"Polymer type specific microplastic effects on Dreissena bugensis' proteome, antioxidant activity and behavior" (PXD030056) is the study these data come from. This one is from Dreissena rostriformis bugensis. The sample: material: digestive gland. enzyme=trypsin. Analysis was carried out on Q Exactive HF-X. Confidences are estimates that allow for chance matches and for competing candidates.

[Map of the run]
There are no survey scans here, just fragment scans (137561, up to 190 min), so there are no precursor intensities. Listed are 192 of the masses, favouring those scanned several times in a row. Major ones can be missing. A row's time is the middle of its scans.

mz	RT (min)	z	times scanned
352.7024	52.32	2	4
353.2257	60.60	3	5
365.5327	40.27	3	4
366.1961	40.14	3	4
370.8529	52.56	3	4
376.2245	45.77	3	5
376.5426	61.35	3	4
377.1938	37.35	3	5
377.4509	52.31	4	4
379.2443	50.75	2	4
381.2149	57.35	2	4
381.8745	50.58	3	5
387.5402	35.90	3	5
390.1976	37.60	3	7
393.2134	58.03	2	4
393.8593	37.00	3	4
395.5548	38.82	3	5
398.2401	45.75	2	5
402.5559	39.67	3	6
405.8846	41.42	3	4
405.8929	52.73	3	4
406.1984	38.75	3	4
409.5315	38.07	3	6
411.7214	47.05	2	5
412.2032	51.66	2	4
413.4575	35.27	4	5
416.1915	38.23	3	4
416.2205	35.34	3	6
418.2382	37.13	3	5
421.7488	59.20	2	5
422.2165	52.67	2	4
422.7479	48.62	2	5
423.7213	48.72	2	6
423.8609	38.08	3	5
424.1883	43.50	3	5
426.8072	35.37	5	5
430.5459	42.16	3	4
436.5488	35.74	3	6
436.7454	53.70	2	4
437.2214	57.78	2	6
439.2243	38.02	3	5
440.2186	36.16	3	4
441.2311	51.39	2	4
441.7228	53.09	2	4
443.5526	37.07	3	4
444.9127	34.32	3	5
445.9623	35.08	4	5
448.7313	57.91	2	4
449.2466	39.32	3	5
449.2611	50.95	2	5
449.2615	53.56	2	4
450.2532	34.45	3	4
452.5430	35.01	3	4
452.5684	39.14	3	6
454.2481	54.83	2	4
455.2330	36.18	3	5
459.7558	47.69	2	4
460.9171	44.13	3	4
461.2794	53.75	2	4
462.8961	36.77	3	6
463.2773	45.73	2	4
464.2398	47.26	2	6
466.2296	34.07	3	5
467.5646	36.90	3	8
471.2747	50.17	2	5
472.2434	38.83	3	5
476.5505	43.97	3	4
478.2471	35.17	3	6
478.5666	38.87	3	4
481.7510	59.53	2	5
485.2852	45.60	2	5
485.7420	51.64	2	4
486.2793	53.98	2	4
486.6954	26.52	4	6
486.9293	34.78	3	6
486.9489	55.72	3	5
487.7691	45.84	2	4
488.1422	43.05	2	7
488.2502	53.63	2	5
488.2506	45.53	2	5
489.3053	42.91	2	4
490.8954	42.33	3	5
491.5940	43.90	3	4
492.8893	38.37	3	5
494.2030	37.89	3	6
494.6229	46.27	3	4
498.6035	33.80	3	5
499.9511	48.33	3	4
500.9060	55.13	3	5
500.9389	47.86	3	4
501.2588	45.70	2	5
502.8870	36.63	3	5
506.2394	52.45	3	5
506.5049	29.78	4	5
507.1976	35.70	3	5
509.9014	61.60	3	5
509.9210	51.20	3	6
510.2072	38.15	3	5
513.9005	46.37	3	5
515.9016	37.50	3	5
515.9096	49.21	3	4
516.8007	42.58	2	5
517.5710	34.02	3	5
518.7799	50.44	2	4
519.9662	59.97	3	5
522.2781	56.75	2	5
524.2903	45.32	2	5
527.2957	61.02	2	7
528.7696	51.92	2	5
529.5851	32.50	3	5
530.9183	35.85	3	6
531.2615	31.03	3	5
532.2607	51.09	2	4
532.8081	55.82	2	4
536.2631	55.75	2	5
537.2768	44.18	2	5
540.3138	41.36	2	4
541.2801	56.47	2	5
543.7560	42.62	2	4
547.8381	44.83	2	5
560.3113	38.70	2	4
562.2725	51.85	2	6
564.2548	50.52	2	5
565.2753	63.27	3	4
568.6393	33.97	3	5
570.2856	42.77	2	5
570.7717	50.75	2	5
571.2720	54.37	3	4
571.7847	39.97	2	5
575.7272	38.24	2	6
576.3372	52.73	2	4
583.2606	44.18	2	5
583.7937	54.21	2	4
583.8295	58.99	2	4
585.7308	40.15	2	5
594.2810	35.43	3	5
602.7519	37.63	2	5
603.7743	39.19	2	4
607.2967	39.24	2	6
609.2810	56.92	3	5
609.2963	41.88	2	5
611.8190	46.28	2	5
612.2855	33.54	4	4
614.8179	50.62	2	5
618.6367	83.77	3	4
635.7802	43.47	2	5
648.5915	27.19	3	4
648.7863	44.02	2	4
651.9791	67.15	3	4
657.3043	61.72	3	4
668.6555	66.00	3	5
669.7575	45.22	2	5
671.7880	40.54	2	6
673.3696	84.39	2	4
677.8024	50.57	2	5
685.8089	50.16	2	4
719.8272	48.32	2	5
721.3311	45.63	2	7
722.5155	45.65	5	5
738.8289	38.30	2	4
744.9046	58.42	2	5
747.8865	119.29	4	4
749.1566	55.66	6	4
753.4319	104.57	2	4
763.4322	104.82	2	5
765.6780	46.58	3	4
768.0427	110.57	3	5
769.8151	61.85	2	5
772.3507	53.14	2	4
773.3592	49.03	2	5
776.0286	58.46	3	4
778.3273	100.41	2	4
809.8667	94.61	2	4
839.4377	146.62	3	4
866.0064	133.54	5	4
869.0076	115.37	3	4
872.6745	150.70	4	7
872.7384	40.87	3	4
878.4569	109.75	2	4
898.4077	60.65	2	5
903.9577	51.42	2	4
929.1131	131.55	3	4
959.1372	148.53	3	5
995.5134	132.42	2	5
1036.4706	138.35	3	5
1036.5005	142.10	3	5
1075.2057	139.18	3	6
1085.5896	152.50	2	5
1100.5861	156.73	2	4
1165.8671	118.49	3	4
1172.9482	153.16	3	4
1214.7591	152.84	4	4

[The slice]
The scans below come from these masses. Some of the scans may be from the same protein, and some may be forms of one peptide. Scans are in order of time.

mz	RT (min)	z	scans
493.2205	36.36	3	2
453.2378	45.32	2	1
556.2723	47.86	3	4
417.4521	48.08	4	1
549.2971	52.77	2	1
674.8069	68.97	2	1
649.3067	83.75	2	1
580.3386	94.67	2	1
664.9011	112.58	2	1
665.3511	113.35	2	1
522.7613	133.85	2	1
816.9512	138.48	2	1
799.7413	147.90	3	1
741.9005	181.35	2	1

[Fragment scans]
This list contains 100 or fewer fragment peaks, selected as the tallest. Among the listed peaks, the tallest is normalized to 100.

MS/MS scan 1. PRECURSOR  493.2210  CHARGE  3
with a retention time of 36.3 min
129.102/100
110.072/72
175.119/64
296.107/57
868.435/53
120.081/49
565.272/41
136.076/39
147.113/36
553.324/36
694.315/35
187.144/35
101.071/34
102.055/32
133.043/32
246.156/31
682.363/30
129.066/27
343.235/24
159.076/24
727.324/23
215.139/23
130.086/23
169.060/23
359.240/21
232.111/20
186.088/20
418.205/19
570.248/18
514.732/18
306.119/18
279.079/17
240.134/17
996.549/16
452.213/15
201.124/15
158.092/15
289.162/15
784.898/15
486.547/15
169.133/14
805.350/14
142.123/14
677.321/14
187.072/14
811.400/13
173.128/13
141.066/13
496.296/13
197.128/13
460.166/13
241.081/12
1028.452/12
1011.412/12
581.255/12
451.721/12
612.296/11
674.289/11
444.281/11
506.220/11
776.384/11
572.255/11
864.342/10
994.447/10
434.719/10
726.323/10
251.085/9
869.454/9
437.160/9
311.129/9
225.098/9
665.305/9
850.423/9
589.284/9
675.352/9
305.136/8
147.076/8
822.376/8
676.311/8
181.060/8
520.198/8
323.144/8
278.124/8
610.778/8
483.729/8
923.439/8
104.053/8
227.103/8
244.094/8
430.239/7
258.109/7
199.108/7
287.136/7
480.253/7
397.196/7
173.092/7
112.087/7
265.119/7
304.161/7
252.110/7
Rank 1: QGHMTTQEFNER
P(correct): 99%
Fragment annotation: {"a1": 101.071, "E immonium": 102.055, "M immonium": 104.053, "H immonium": 110.072, "R-17 immonium": 112.087, "F immonium": 120.081, "a2": 158.092, "b2-17": 169.060, "y1": 175.119, "b2": 186.088, "b5^2+": 278.124, "y2-17": 287.136, "y2": 304.161, "b3-18": 305.136, "b3-17": 306.119, "b3": 323.144, "y3": 418.205, "b4-17": 437.160, "y4": 565.272, "y5-18": 676.311, "y5": 694.315, "y6-17": 805.350, "y6": 822.376}
Apparently also in the isolation window: C(cam)YEC(cam)GEEGHLAR (3+, m/z 494.20): y2 246.156, y3 359.240, y4 496.296, y5 553.324, y6 682.363

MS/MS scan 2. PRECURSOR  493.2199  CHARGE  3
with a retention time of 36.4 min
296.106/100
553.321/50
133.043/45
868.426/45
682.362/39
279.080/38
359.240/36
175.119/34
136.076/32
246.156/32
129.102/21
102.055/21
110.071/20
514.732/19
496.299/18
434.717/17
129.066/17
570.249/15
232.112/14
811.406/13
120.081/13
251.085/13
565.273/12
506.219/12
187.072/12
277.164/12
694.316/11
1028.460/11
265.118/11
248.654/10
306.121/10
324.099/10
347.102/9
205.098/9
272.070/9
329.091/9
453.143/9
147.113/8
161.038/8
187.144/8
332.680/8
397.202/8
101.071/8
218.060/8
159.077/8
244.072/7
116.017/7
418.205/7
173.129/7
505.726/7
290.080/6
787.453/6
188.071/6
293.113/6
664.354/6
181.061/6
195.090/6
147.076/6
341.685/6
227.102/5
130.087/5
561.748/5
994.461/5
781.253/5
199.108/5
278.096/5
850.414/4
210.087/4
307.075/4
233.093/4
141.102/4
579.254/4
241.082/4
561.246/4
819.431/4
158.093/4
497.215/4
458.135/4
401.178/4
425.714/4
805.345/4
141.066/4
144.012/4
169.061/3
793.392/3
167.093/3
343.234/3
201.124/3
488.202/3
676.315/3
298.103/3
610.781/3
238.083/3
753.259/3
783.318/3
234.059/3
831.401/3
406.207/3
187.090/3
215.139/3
Same precursor as scan 1 and at about the same time. The peaks in common include that scan's y1, y3, y4 and y5.
Rank 1: QGHMTTQEFNER
P(correct): 90%
Fragment annotation: {"a1": 101.071, "E immonium": 102.055, "H immonium": 110.071, "F immonium": 120.081, "a2": 158.093, "b2-17": 169.061, "y1": 175.119, "b3-17": 306.121, "y3-17": 401.178, "y3": 418.205, "y4": 565.273, "y5-18": 676.315, "y5": 694.316, "y6-17": 805.345}
Apparently also in the isolation window: C(cam)YEC(cam)GEEGHLAR (3+, m/z 494.20): y2 246.156, b2 324.099, y3 359.240, b3 453.143, y4 496.299, y5 553.321, y6 682.362, y7 811.406, y8 868.426, y9 1028.460

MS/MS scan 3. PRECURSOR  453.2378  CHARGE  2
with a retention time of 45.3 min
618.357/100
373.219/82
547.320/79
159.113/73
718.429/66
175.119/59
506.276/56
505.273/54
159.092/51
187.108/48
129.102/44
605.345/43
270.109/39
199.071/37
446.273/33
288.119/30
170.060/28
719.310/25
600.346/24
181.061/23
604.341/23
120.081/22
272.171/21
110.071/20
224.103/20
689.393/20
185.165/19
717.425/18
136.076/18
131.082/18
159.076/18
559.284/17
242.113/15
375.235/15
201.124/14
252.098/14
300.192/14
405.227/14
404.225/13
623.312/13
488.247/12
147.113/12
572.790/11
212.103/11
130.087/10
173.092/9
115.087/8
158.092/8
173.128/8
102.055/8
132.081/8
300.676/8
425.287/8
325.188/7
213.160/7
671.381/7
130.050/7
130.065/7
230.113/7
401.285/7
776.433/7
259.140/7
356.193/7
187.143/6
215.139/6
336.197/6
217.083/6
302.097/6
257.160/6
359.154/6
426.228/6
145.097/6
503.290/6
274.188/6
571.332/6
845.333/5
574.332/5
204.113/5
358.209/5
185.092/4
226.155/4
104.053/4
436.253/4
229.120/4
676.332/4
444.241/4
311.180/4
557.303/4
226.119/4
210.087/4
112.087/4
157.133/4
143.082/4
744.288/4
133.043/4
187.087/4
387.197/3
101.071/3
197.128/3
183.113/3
Rank 1: (ac)-SSAATATVR
P(correct): 99%
Fragment annotation: {"a1": 102.055, "R-17 immonium": 112.087, "b1": 130.050, "y1-17": 158.092, "y1": 175.119, "b2-18": 199.071, "SAA-18 internal": 212.103, "b2": 217.083, "SAA internal": 230.113, "y2-17": 257.160, "b3-18": 270.109, "y2": 274.188, "b3": 288.119, "y6-18^2+": 300.676, "y7-18^2+": 336.197, "y3-17": 358.209, "b4": 359.154, "y3": 375.235, "y4": 446.273, "y5": 547.320, "y6-18": 600.346, "y6": 618.357, "y7-18": 671.381, "y7": 689.393, "y8": 776.433}
Apparently also in the isolation window: SVLVTGATR (2+, m/z 452.27): b2 187.108, b3 300.192, y4 404.225, y5 505.273, y6 604.341, y7 717.425

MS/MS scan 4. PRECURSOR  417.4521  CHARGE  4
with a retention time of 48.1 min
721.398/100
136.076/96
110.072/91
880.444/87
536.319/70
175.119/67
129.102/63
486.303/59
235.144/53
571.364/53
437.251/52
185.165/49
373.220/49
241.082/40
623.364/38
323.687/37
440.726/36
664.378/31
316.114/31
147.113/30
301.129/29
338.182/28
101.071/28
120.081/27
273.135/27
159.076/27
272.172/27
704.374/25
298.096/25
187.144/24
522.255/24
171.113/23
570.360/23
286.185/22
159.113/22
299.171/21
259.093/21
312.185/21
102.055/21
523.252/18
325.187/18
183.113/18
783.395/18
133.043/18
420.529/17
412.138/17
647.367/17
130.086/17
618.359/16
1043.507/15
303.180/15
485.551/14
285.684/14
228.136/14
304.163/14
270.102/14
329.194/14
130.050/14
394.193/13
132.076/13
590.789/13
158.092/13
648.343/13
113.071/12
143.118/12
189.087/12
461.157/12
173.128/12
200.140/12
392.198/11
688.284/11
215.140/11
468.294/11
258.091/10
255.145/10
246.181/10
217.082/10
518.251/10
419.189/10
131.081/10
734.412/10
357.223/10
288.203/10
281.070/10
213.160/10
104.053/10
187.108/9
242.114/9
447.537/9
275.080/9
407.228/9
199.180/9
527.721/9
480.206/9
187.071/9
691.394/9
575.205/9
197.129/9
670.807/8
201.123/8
Rank 1: VLNC(cam)HYPC(cam)HLT(fo)PK
P(correct): 85%
Fragment annotation: {"H immonium": 110.072, "y1-18": 129.102, "y1-17": 130.086, "C(cam) immonium": 133.043, "Y immonium": 136.076, "y1": 147.113, "a2": 185.165, "y3^2+": 187.108, "b2": 213.160, "y5-18^2+": 303.180, "y5^2+": 312.185, "y6^2+": 392.198, "y9^3+": 394.193, "y7^2+": 440.726, "y10^3+": 447.537, "y4-18": 468.294, "y11^3+": 485.551, "y4": 486.303, "y8^2+": 522.255, "y12^3+": 523.252, "NC(cam)HY internal": 575.205, "y9^2+": 590.789, "y5": 623.364, "y10^2+": 670.807, "y6": 783.395, "y7": 880.444, "y8": 1043.507}

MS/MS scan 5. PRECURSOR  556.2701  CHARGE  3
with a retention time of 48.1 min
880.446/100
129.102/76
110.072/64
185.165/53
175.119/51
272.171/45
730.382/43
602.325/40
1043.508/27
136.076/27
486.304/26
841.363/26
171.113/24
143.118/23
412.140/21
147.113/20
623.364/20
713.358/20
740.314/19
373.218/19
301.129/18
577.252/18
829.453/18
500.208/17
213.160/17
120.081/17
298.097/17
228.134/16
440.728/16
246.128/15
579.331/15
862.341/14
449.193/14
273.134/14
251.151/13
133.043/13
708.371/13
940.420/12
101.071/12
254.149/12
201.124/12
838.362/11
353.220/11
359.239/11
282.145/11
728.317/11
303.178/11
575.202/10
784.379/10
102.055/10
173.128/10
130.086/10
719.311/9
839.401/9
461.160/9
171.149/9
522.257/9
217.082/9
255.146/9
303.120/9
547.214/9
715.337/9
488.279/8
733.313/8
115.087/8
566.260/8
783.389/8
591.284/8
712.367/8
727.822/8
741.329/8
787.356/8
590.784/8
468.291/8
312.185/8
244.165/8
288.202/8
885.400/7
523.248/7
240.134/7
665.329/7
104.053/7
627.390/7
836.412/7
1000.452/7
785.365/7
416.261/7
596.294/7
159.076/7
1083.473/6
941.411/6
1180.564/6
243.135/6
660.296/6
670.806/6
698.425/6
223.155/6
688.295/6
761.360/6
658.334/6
Same neutral mass as scan 4, in a different charge state and at about the same time. The peaks in common include scan 4's y6, y7, y7^2+, y8, y8^2+, y9^2+, y10^2+ and y12^3+.
Rank 1: VLNC(cam)HYPC(cam)HLT(fo)PK
P(correct): 90%
Fragment annotation: {"H immonium": 110.072, "y1-18": 129.102, "y1-17": 130.086, "C(cam) immonium": 133.043, "Y immonium": 136.076, "y1": 147.113, "a2": 185.165, "b2": 213.160, "y2": 244.165, "y5-18^2+": 303.178, "y5^2+": 312.185, "y3": 373.218, "NC(cam)H internal": 412.140, "y7^2+": 440.728, "C(cam)HY internal": 461.160, "y4-18": 468.291, "y4": 486.304, "y8^2+": 522.257, "y12^3+": 523.248, "y9^2+": 590.784, "y9^2+ isotope": 591.284, "y5": 623.364, "y10^2+": 670.806, "y11-17^2+": 719.311, "y11^2+": 727.822, "y11^2+ isotope": 728.317, "y6": 783.389, "y12^2+": 784.379, "b6": 787.356, "y7": 880.446, "y8": 1043.508, "y9": 1180.564}

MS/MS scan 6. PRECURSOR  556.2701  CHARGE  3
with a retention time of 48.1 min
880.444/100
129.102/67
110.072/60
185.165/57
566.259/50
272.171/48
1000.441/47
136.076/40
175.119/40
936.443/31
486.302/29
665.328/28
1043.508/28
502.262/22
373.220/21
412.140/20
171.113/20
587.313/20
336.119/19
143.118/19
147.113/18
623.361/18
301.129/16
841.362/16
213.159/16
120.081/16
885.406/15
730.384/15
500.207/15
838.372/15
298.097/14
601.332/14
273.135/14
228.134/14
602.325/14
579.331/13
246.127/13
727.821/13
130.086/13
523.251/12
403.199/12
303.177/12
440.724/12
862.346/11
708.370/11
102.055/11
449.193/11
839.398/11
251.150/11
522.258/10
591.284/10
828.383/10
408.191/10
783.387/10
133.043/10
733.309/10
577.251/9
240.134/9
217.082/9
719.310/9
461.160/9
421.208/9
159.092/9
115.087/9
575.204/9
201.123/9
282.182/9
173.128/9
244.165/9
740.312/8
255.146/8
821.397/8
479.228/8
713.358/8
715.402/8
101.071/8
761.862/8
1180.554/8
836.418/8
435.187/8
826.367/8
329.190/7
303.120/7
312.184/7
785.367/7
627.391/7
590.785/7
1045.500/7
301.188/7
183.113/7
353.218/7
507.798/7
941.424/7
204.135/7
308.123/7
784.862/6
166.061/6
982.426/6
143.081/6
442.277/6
Same precursor as scan 5 and at about the same time. The peaks in common include scan 5's y6, y7, y7^2+, y8, y8^2+, y9, y9^2+ and y11^2+.
Rank 1: VLNC(cam)HYPC(cam)HLT(fo)PK
P(correct): 85%
Fragment annotation: {"H immonium": 110.072, "y1-18": 129.102, "y1-17": 130.086, "C(cam) immonium": 133.043, "Y immonium": 136.076, "y1": 147.113, "a2": 185.165, "b2": 213.159, "y2": 244.165, "y5-18^2+": 303.177, "y5^2+": 312.184, "NC(cam)H internal": 412.140, "y7^2+": 440.724, "C(cam)HY internal": 461.160, "y4": 486.302, "y8^2+": 522.258, "NC(cam)HY internal": 575.204, "y9^2+": 590.785, "y9^2+ isotope": 591.284, "y5": 623.361, "y11-17^2+": 719.310, "y11^2+": 727.821, "y6": 783.387, "y7": 880.444, "y8": 1043.508, "y9": 1180.554}

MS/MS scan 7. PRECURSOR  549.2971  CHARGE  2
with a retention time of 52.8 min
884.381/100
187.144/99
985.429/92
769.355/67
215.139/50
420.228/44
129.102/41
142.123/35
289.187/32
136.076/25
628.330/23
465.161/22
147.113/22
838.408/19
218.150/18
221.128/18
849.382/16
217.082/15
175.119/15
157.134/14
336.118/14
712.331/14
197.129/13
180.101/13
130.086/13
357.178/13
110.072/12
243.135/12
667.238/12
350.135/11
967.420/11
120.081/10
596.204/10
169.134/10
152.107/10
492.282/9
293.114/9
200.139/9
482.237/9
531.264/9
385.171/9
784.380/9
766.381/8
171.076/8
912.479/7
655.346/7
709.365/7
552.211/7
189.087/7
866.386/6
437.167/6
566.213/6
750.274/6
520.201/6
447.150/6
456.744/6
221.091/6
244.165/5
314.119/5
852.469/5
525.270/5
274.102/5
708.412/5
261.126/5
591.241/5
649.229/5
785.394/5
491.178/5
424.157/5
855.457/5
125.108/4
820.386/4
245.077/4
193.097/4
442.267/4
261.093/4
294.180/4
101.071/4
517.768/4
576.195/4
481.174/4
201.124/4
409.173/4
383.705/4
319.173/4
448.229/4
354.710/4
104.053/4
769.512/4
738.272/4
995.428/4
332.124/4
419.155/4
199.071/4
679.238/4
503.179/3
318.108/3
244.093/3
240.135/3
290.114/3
Rank 1: IENIPGETPK
P(correct): 55%
Fragment annotation: {"y1-18": 129.102, "y1-17": 130.086, "y1": 147.113, "a2": 215.139, "b2": 243.135, "y2": 244.165, "b3": 357.178, "y6": 628.330, "y8": 855.457}
Apparently also in the isolation window: ITDGYEMAAK (2+, m/z 549.76): y2 218.150, y3 289.187, y4 420.228, y6 712.331, y7 769.355, y8 884.381, y9 985.429

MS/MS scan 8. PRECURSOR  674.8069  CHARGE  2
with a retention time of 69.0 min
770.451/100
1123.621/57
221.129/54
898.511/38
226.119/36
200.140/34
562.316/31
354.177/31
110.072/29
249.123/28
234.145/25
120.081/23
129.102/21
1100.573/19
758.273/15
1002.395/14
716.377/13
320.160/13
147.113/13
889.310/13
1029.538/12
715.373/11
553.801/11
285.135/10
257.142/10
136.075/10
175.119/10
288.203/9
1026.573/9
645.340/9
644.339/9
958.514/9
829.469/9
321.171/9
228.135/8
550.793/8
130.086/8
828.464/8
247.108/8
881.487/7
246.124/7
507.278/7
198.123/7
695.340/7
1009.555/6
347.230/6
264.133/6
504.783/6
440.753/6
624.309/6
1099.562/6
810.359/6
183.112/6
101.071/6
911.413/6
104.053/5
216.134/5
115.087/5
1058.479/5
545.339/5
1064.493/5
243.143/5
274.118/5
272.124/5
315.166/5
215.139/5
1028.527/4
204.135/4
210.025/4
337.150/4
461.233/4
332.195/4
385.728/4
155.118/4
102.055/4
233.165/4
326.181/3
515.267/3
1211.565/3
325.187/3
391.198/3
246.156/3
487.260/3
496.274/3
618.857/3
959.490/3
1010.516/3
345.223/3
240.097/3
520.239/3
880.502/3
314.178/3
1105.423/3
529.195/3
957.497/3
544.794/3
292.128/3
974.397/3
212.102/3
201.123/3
Rank 1: HFDENDMLISK
P(correct): 90%
Fragment annotation: {"E immonium": 102.055, "M immonium": 104.053, "H immonium": 110.072, "F immonium": 120.081, "y1-18": 129.102, "y1-17": 130.086, "y1": 147.113, "y2-18": 216.134, "y2": 234.145, "a2": 257.142, "b2": 285.135, "y3": 347.230, "b4": 529.195, "b6": 758.273, "b7": 889.310, "a8": 974.397, "b8": 1002.395, "y9": 1064.493, "y10": 1211.565}
Apparently also in the isolation window: TFAAEIAHSVSSK (2+, m/z 674.35): b2 249.123, b3 320.160, b4 391.198, y5 507.278, b5 520.239, y6 644.339, y7 715.373, y9 957.497

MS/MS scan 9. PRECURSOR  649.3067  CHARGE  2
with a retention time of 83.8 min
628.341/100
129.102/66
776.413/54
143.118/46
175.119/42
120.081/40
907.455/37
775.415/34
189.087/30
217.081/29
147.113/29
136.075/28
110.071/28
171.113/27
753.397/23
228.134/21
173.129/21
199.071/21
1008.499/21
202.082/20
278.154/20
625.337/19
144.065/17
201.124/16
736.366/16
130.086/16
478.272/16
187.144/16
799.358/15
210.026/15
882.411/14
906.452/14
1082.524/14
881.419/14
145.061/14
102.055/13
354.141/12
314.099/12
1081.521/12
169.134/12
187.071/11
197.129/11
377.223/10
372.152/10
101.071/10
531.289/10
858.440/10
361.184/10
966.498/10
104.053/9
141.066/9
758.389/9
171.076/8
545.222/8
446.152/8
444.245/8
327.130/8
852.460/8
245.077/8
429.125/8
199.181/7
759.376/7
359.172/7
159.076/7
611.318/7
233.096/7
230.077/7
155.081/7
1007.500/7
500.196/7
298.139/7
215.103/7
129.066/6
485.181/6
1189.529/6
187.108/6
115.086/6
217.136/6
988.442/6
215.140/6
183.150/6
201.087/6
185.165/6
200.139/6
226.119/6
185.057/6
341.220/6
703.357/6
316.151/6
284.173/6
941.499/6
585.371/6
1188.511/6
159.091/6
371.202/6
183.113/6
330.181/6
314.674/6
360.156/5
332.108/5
Rank 1: DTDNVQFTVMK
P(correct): 99%
Fragment annotation: {"Q immonium": 101.071, "M immonium": 104.053, "F immonium": 120.081, "y1-18": 129.102, "y1-17": 130.086, "y1": 147.113, "a2": 189.087, "b2-18": 199.071, "b2": 217.081, "y2": 278.154, "b3-18": 314.099, "b3": 332.108, "y3": 377.223, "b4-17": 429.125, "b4": 446.152, "y4": 478.272, "b5": 545.222, "y5": 625.337, "y6-17": 736.366, "y6": 753.397, "y7": 852.460, "y8": 966.498, "y9": 1081.521, "y9 isotope": 1082.524}

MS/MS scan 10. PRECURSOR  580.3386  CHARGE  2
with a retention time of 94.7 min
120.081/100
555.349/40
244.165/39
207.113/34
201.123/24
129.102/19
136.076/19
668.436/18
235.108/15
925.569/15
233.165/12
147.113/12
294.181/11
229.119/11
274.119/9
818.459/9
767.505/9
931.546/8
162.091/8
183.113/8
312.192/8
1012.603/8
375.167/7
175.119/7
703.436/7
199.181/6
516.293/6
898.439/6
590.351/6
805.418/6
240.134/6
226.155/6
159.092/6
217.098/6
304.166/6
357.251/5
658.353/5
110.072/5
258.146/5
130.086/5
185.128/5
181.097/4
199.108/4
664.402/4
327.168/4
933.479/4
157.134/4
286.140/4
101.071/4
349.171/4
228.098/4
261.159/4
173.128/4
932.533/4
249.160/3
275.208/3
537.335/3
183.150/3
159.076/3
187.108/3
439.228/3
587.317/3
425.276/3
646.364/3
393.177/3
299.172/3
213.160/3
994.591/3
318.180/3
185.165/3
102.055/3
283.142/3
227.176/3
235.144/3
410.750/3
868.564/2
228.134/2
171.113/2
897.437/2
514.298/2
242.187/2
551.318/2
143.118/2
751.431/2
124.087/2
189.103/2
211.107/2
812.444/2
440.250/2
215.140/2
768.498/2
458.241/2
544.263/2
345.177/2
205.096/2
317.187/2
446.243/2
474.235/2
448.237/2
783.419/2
Rank 1: FSGTVLPTLPK
P(correct): 99%
Fragment annotation: {"F immonium": 120.081, "y1-18": 129.102, "y1-17": 130.086, "y1": 147.113, "GT internal": 159.076, "PT-28 internal": 171.113, "TV-28 internal": 173.128, "PT-18 internal": 181.097, "TV-18 internal": 183.113, "VL-28 internal": 185.165, "PT internal": 199.108, "TV internal": 201.123, "a2": 207.113, "VL internal": 213.160, "TL internal": 215.140, "b2-18": 217.098, "y2-18": 226.155, "b2": 235.108, "GTV-18 internal": 240.134, "y2": 244.165, "GTV internal": 258.146, "b3-18": 274.119, "LPT-18 internal": 294.181, "LPT internal": 312.192, "SGTV internal": 345.177, "y3": 357.251, "b4-18": 375.167, "b4": 393.177, "LPTL internal": 425.276, "b5-18": 474.235, "y5-18": 537.335, "y5": 555.349, "b6-18": 587.317, "y6": 668.436, "y7": 767.505, "y9": 925.569, "y10-18": 994.591, "y10": 1012.603}

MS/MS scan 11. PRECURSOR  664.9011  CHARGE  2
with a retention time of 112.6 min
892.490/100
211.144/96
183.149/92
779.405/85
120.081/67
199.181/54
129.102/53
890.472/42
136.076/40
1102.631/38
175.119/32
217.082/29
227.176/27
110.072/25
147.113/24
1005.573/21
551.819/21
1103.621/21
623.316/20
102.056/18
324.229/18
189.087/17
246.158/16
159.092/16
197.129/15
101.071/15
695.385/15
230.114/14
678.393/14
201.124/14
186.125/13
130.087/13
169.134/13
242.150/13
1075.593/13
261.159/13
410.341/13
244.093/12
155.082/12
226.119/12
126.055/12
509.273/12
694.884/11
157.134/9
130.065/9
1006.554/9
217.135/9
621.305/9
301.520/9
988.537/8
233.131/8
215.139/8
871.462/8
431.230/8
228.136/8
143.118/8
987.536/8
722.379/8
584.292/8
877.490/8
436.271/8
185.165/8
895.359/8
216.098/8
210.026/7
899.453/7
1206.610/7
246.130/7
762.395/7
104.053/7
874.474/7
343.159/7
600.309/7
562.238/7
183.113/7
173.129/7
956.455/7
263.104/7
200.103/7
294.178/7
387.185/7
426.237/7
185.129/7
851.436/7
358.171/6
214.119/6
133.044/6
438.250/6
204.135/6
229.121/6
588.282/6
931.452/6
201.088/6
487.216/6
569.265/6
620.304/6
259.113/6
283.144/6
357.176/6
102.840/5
Rank 1: ILPLIGVNSQFK
P(correct): 99%
Fragment annotation: {"Q immonium": 101.071, "F immonium": 120.081, "y1-18": 129.102, "y1-17": 130.087, "y1": 147.113, "a2": 199.181, "b2": 227.176, "y2": 294.178, "b3": 324.229, "GVNS internal": 358.171, "y4": 509.273, "y10^2+": 551.819, "y5": 623.316, "y6": 722.379, "y7": 779.405, "y8-18": 874.474, "y8": 892.490, "y9-17": 988.537, "y9": 1005.573, "y10": 1102.631}

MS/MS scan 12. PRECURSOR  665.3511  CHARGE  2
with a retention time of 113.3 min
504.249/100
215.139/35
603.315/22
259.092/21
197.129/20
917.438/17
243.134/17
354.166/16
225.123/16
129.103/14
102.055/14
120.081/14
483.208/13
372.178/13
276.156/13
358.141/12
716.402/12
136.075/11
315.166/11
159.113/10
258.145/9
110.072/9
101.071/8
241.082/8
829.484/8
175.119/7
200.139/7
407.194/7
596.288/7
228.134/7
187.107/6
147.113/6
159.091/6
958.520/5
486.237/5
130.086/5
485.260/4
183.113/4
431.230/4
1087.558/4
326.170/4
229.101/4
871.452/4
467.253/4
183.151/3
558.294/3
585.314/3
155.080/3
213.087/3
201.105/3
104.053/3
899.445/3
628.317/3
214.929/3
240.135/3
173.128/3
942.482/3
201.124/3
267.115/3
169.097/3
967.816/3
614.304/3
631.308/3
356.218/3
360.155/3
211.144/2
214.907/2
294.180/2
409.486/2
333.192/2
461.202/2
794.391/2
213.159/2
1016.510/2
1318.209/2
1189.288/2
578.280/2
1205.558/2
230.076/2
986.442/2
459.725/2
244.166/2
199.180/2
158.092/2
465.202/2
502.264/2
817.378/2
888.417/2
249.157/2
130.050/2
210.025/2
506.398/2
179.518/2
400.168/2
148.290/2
Rank 1: ELEELLVPMEK
P(correct): 99%
Fragment annotation: {"a1": 102.055, "M immonium": 104.053, "y1-18": 129.103, "y1-17": 130.086, "y1": 147.113, "VP internal": 197.129, "PM-28 internal": 201.105, "LV internal": 213.159, "a2": 215.139, "b2-18": 225.123, "PM internal": 229.101, "EE-18 internal": 241.082, "b2": 243.134, "y2-18": 258.145, "EE internal": 259.092, "y2": 276.156, "b3-18": 354.166, "ELL internal": 356.218, "PME internal": 358.141, "b3": 372.178, "y3": 407.194, "b4-18": 483.208, "LEEL internal": 485.260, "y4-18": 486.237, "y4": 504.249, "y5-18": 585.314, "b5-18": 596.288, "y5": 603.315, "b5": 614.304, "y6": 716.402, "y7": 829.484, "y8": 958.520, "y9": 1087.558}
Apparently also in the isolation window: SVQVPFDTYFK (2+, m/z 665.84): b2 187.107, y2 294.180, b3 315.166, y4 558.294, y7 917.438, y8 1016.510

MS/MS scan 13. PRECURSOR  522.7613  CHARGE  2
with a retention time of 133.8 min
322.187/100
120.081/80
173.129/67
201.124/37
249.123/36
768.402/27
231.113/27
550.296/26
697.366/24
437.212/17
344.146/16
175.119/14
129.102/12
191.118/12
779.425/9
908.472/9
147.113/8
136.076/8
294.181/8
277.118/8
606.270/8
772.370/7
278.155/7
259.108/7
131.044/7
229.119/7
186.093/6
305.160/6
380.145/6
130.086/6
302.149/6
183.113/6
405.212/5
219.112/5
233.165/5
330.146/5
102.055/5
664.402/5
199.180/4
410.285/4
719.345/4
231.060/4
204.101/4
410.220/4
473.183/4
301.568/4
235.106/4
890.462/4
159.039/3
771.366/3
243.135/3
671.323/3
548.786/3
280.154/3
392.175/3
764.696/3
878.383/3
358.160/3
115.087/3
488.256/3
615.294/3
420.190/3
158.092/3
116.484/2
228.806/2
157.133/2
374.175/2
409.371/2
Rank 1: EFAFLDFR
P(correct): 95%
Fragment annotation: {"a1": 102.055, "F immonium": 120.081, "y1-17": 158.092, "y1": 175.119, "FA-28 internal": 191.118, "LD-28 internal": 201.124, "FA internal": 219.112, "LD internal": 229.119, "a2": 249.123, "b2-18": 259.108, "b2": 277.118, "y2-17": 305.160, "y2": 322.187, "b3-18": 330.146, "y3-17": 420.190, "y3": 437.212, "y4": 550.296, "y5": 697.366, "y6": 768.402}

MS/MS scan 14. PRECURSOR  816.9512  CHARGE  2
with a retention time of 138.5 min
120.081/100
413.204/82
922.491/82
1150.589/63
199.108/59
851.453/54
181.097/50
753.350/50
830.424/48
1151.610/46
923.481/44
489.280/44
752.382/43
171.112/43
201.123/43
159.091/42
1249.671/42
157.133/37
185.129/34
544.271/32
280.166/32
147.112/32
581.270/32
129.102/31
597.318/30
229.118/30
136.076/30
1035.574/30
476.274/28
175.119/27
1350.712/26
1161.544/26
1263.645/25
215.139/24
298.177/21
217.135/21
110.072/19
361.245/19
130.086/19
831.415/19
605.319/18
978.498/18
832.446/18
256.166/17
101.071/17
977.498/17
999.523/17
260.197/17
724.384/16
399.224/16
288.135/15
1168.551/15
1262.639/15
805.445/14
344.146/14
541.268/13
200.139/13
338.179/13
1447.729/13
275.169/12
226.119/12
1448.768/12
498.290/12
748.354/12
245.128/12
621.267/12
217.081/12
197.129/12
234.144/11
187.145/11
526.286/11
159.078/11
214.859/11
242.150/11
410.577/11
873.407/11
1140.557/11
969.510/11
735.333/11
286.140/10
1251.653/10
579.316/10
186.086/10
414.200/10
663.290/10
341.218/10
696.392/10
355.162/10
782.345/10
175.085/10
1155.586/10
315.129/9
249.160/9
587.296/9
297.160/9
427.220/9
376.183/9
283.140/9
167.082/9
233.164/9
Rank 1: unassigned

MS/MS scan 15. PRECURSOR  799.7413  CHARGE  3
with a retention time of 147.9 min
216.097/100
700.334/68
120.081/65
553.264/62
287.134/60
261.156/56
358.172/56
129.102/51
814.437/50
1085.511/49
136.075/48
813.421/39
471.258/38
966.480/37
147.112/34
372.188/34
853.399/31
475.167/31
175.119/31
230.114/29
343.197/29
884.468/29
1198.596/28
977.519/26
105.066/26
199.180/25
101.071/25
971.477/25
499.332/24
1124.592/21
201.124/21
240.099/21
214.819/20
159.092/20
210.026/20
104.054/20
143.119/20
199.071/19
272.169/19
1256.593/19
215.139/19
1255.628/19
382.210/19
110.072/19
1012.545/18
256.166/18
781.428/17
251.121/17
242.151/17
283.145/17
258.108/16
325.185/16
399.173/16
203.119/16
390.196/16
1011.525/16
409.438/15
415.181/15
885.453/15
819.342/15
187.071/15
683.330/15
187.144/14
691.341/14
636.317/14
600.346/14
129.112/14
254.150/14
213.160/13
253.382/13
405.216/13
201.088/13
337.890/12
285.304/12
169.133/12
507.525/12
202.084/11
Rank 1: SQAAITQLAEQGLNSALFYENK isolated at M+1
P(correct): 90%
Not ruled out: SQAAITQ(deam)LAEQGLNSALFYENK (5%)
Deamidation and a 13C precursor both add about 1 Da.
Fragment annotation under the best match: {"Q immonium": 101.071, "F immonium": 120.081, "y1-18": 129.102, "Y immonium": 136.075, "y1": 147.112, "IT-28 internal": 187.144, "b2-17": 199.071, "AE internal": 201.088, "NS internal": 202.084, "IT internal": 215.139, "b2": 216.097, "TQ internal": 230.114, "EQ-18 internal": 240.099, "QL internal": 242.151, "AAI internal": 256.166, "EQ internal": 258.108, "y2": 261.156, "b3": 287.134, "ITQ-18 internal": 325.185, "ITQ internal": 343.197, "b4": 358.172, "y3-18": 372.188, "y3": 390.196, "b5": 471.258, "y4": 553.264, "b7-17": 683.330, "y5": 700.334, "y6": 813.421, "b9": 884.468, "y8": 971.477, "y18-17^2+": 1011.525, "y9": 1085.511, "b12": 1198.596, "y11": 1255.628}

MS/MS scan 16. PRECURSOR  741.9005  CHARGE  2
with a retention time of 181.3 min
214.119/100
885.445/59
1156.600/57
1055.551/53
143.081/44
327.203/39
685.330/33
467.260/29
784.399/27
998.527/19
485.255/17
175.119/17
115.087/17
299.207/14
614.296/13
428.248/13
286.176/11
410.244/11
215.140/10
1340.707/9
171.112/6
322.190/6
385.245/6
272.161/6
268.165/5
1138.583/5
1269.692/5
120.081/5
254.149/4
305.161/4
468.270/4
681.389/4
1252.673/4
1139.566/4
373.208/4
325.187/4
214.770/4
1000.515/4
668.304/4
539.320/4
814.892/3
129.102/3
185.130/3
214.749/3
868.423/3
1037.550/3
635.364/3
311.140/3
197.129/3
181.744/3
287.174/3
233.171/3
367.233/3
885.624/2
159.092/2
Rank 1: unidentified

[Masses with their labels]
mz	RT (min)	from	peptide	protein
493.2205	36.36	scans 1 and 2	QGHMTTQEFNER	Eukaryotic translation initiation factor 5B (A0A9D4K3T0)
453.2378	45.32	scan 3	(ac)-SSAATATVR	PX domain-containing protein (A0A9D3YJ99)
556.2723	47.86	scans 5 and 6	VLNC(cam)HYPC(cam)HLT(fo)PK	Sulfotransferase domain-containing protein (A0A9D4KYP7)
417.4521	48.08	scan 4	VLNC(cam)HYPC(cam)HLT(fo)PK	Sulfotransferase domain-containing protein (A0A9D4KYP7)
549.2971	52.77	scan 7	IENIPGETPK (uncertain)	Eukaryotic translation initiation factor 5B (A0A9D4K3T0), if the peptide is right
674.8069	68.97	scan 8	HFDENDMLISK	Eukaryotic translation initiation factor 5B (A0A9D4K3T0)
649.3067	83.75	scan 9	DTDNVQFTVMK	PX domain-containing protein (A0A9D3YJ99)
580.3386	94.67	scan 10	FSGTVLPTLPK	PX domain-containing protein (A0A9D3YJ99)
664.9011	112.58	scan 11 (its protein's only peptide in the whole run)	ILPLIGVNSQFK	ubiquitinyl hydrolase 1 (A0A9D4IMM6) (rests on one peptide)
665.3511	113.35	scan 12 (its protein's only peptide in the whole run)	ELEELLVPMEK	Nucleoporin NSP1-like C-terminal domain-containing protein (A0A9D4MQY5) (rests on one peptide)
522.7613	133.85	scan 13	EFAFLDFR	Sulfotransferase domain-containing protein (A0A9D4KYP7)
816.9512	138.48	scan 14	no label	-
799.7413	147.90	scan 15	SQAAITQLAEQGLNSALFYENK isolated at M+1	Eukaryotic translation initiation factor 5B (A0A9D4K3T0)
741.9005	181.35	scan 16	no label	-

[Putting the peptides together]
- Scans 1, 2, 8 and 15: 3 peptides of Eukaryotic translation initiation factor 5B (DPMN_105765, A0A9D4K3T0, Dreissena polymorpha). These scans cover residues 92-125 and 488-498 of its 533 residues. Scan 7 may belong here too.
- Scans 3, 9 and 10: 3 peptides of PX domain-containing protein (DPMN_074209, A0A9D3YJ99, Dreissena polymorpha). These scans cover residues 2-10, 57-67 and 83-93 of its 442 residues.
- Scans 4, 5, 6 and 13: 2 peptides of Sulfotransferase domain-containing protein (DPMN_090710, A0A9D4KYP7, Dreissena polymorpha). These scans cover residues 86-93 and 106-118 of its 297 residues.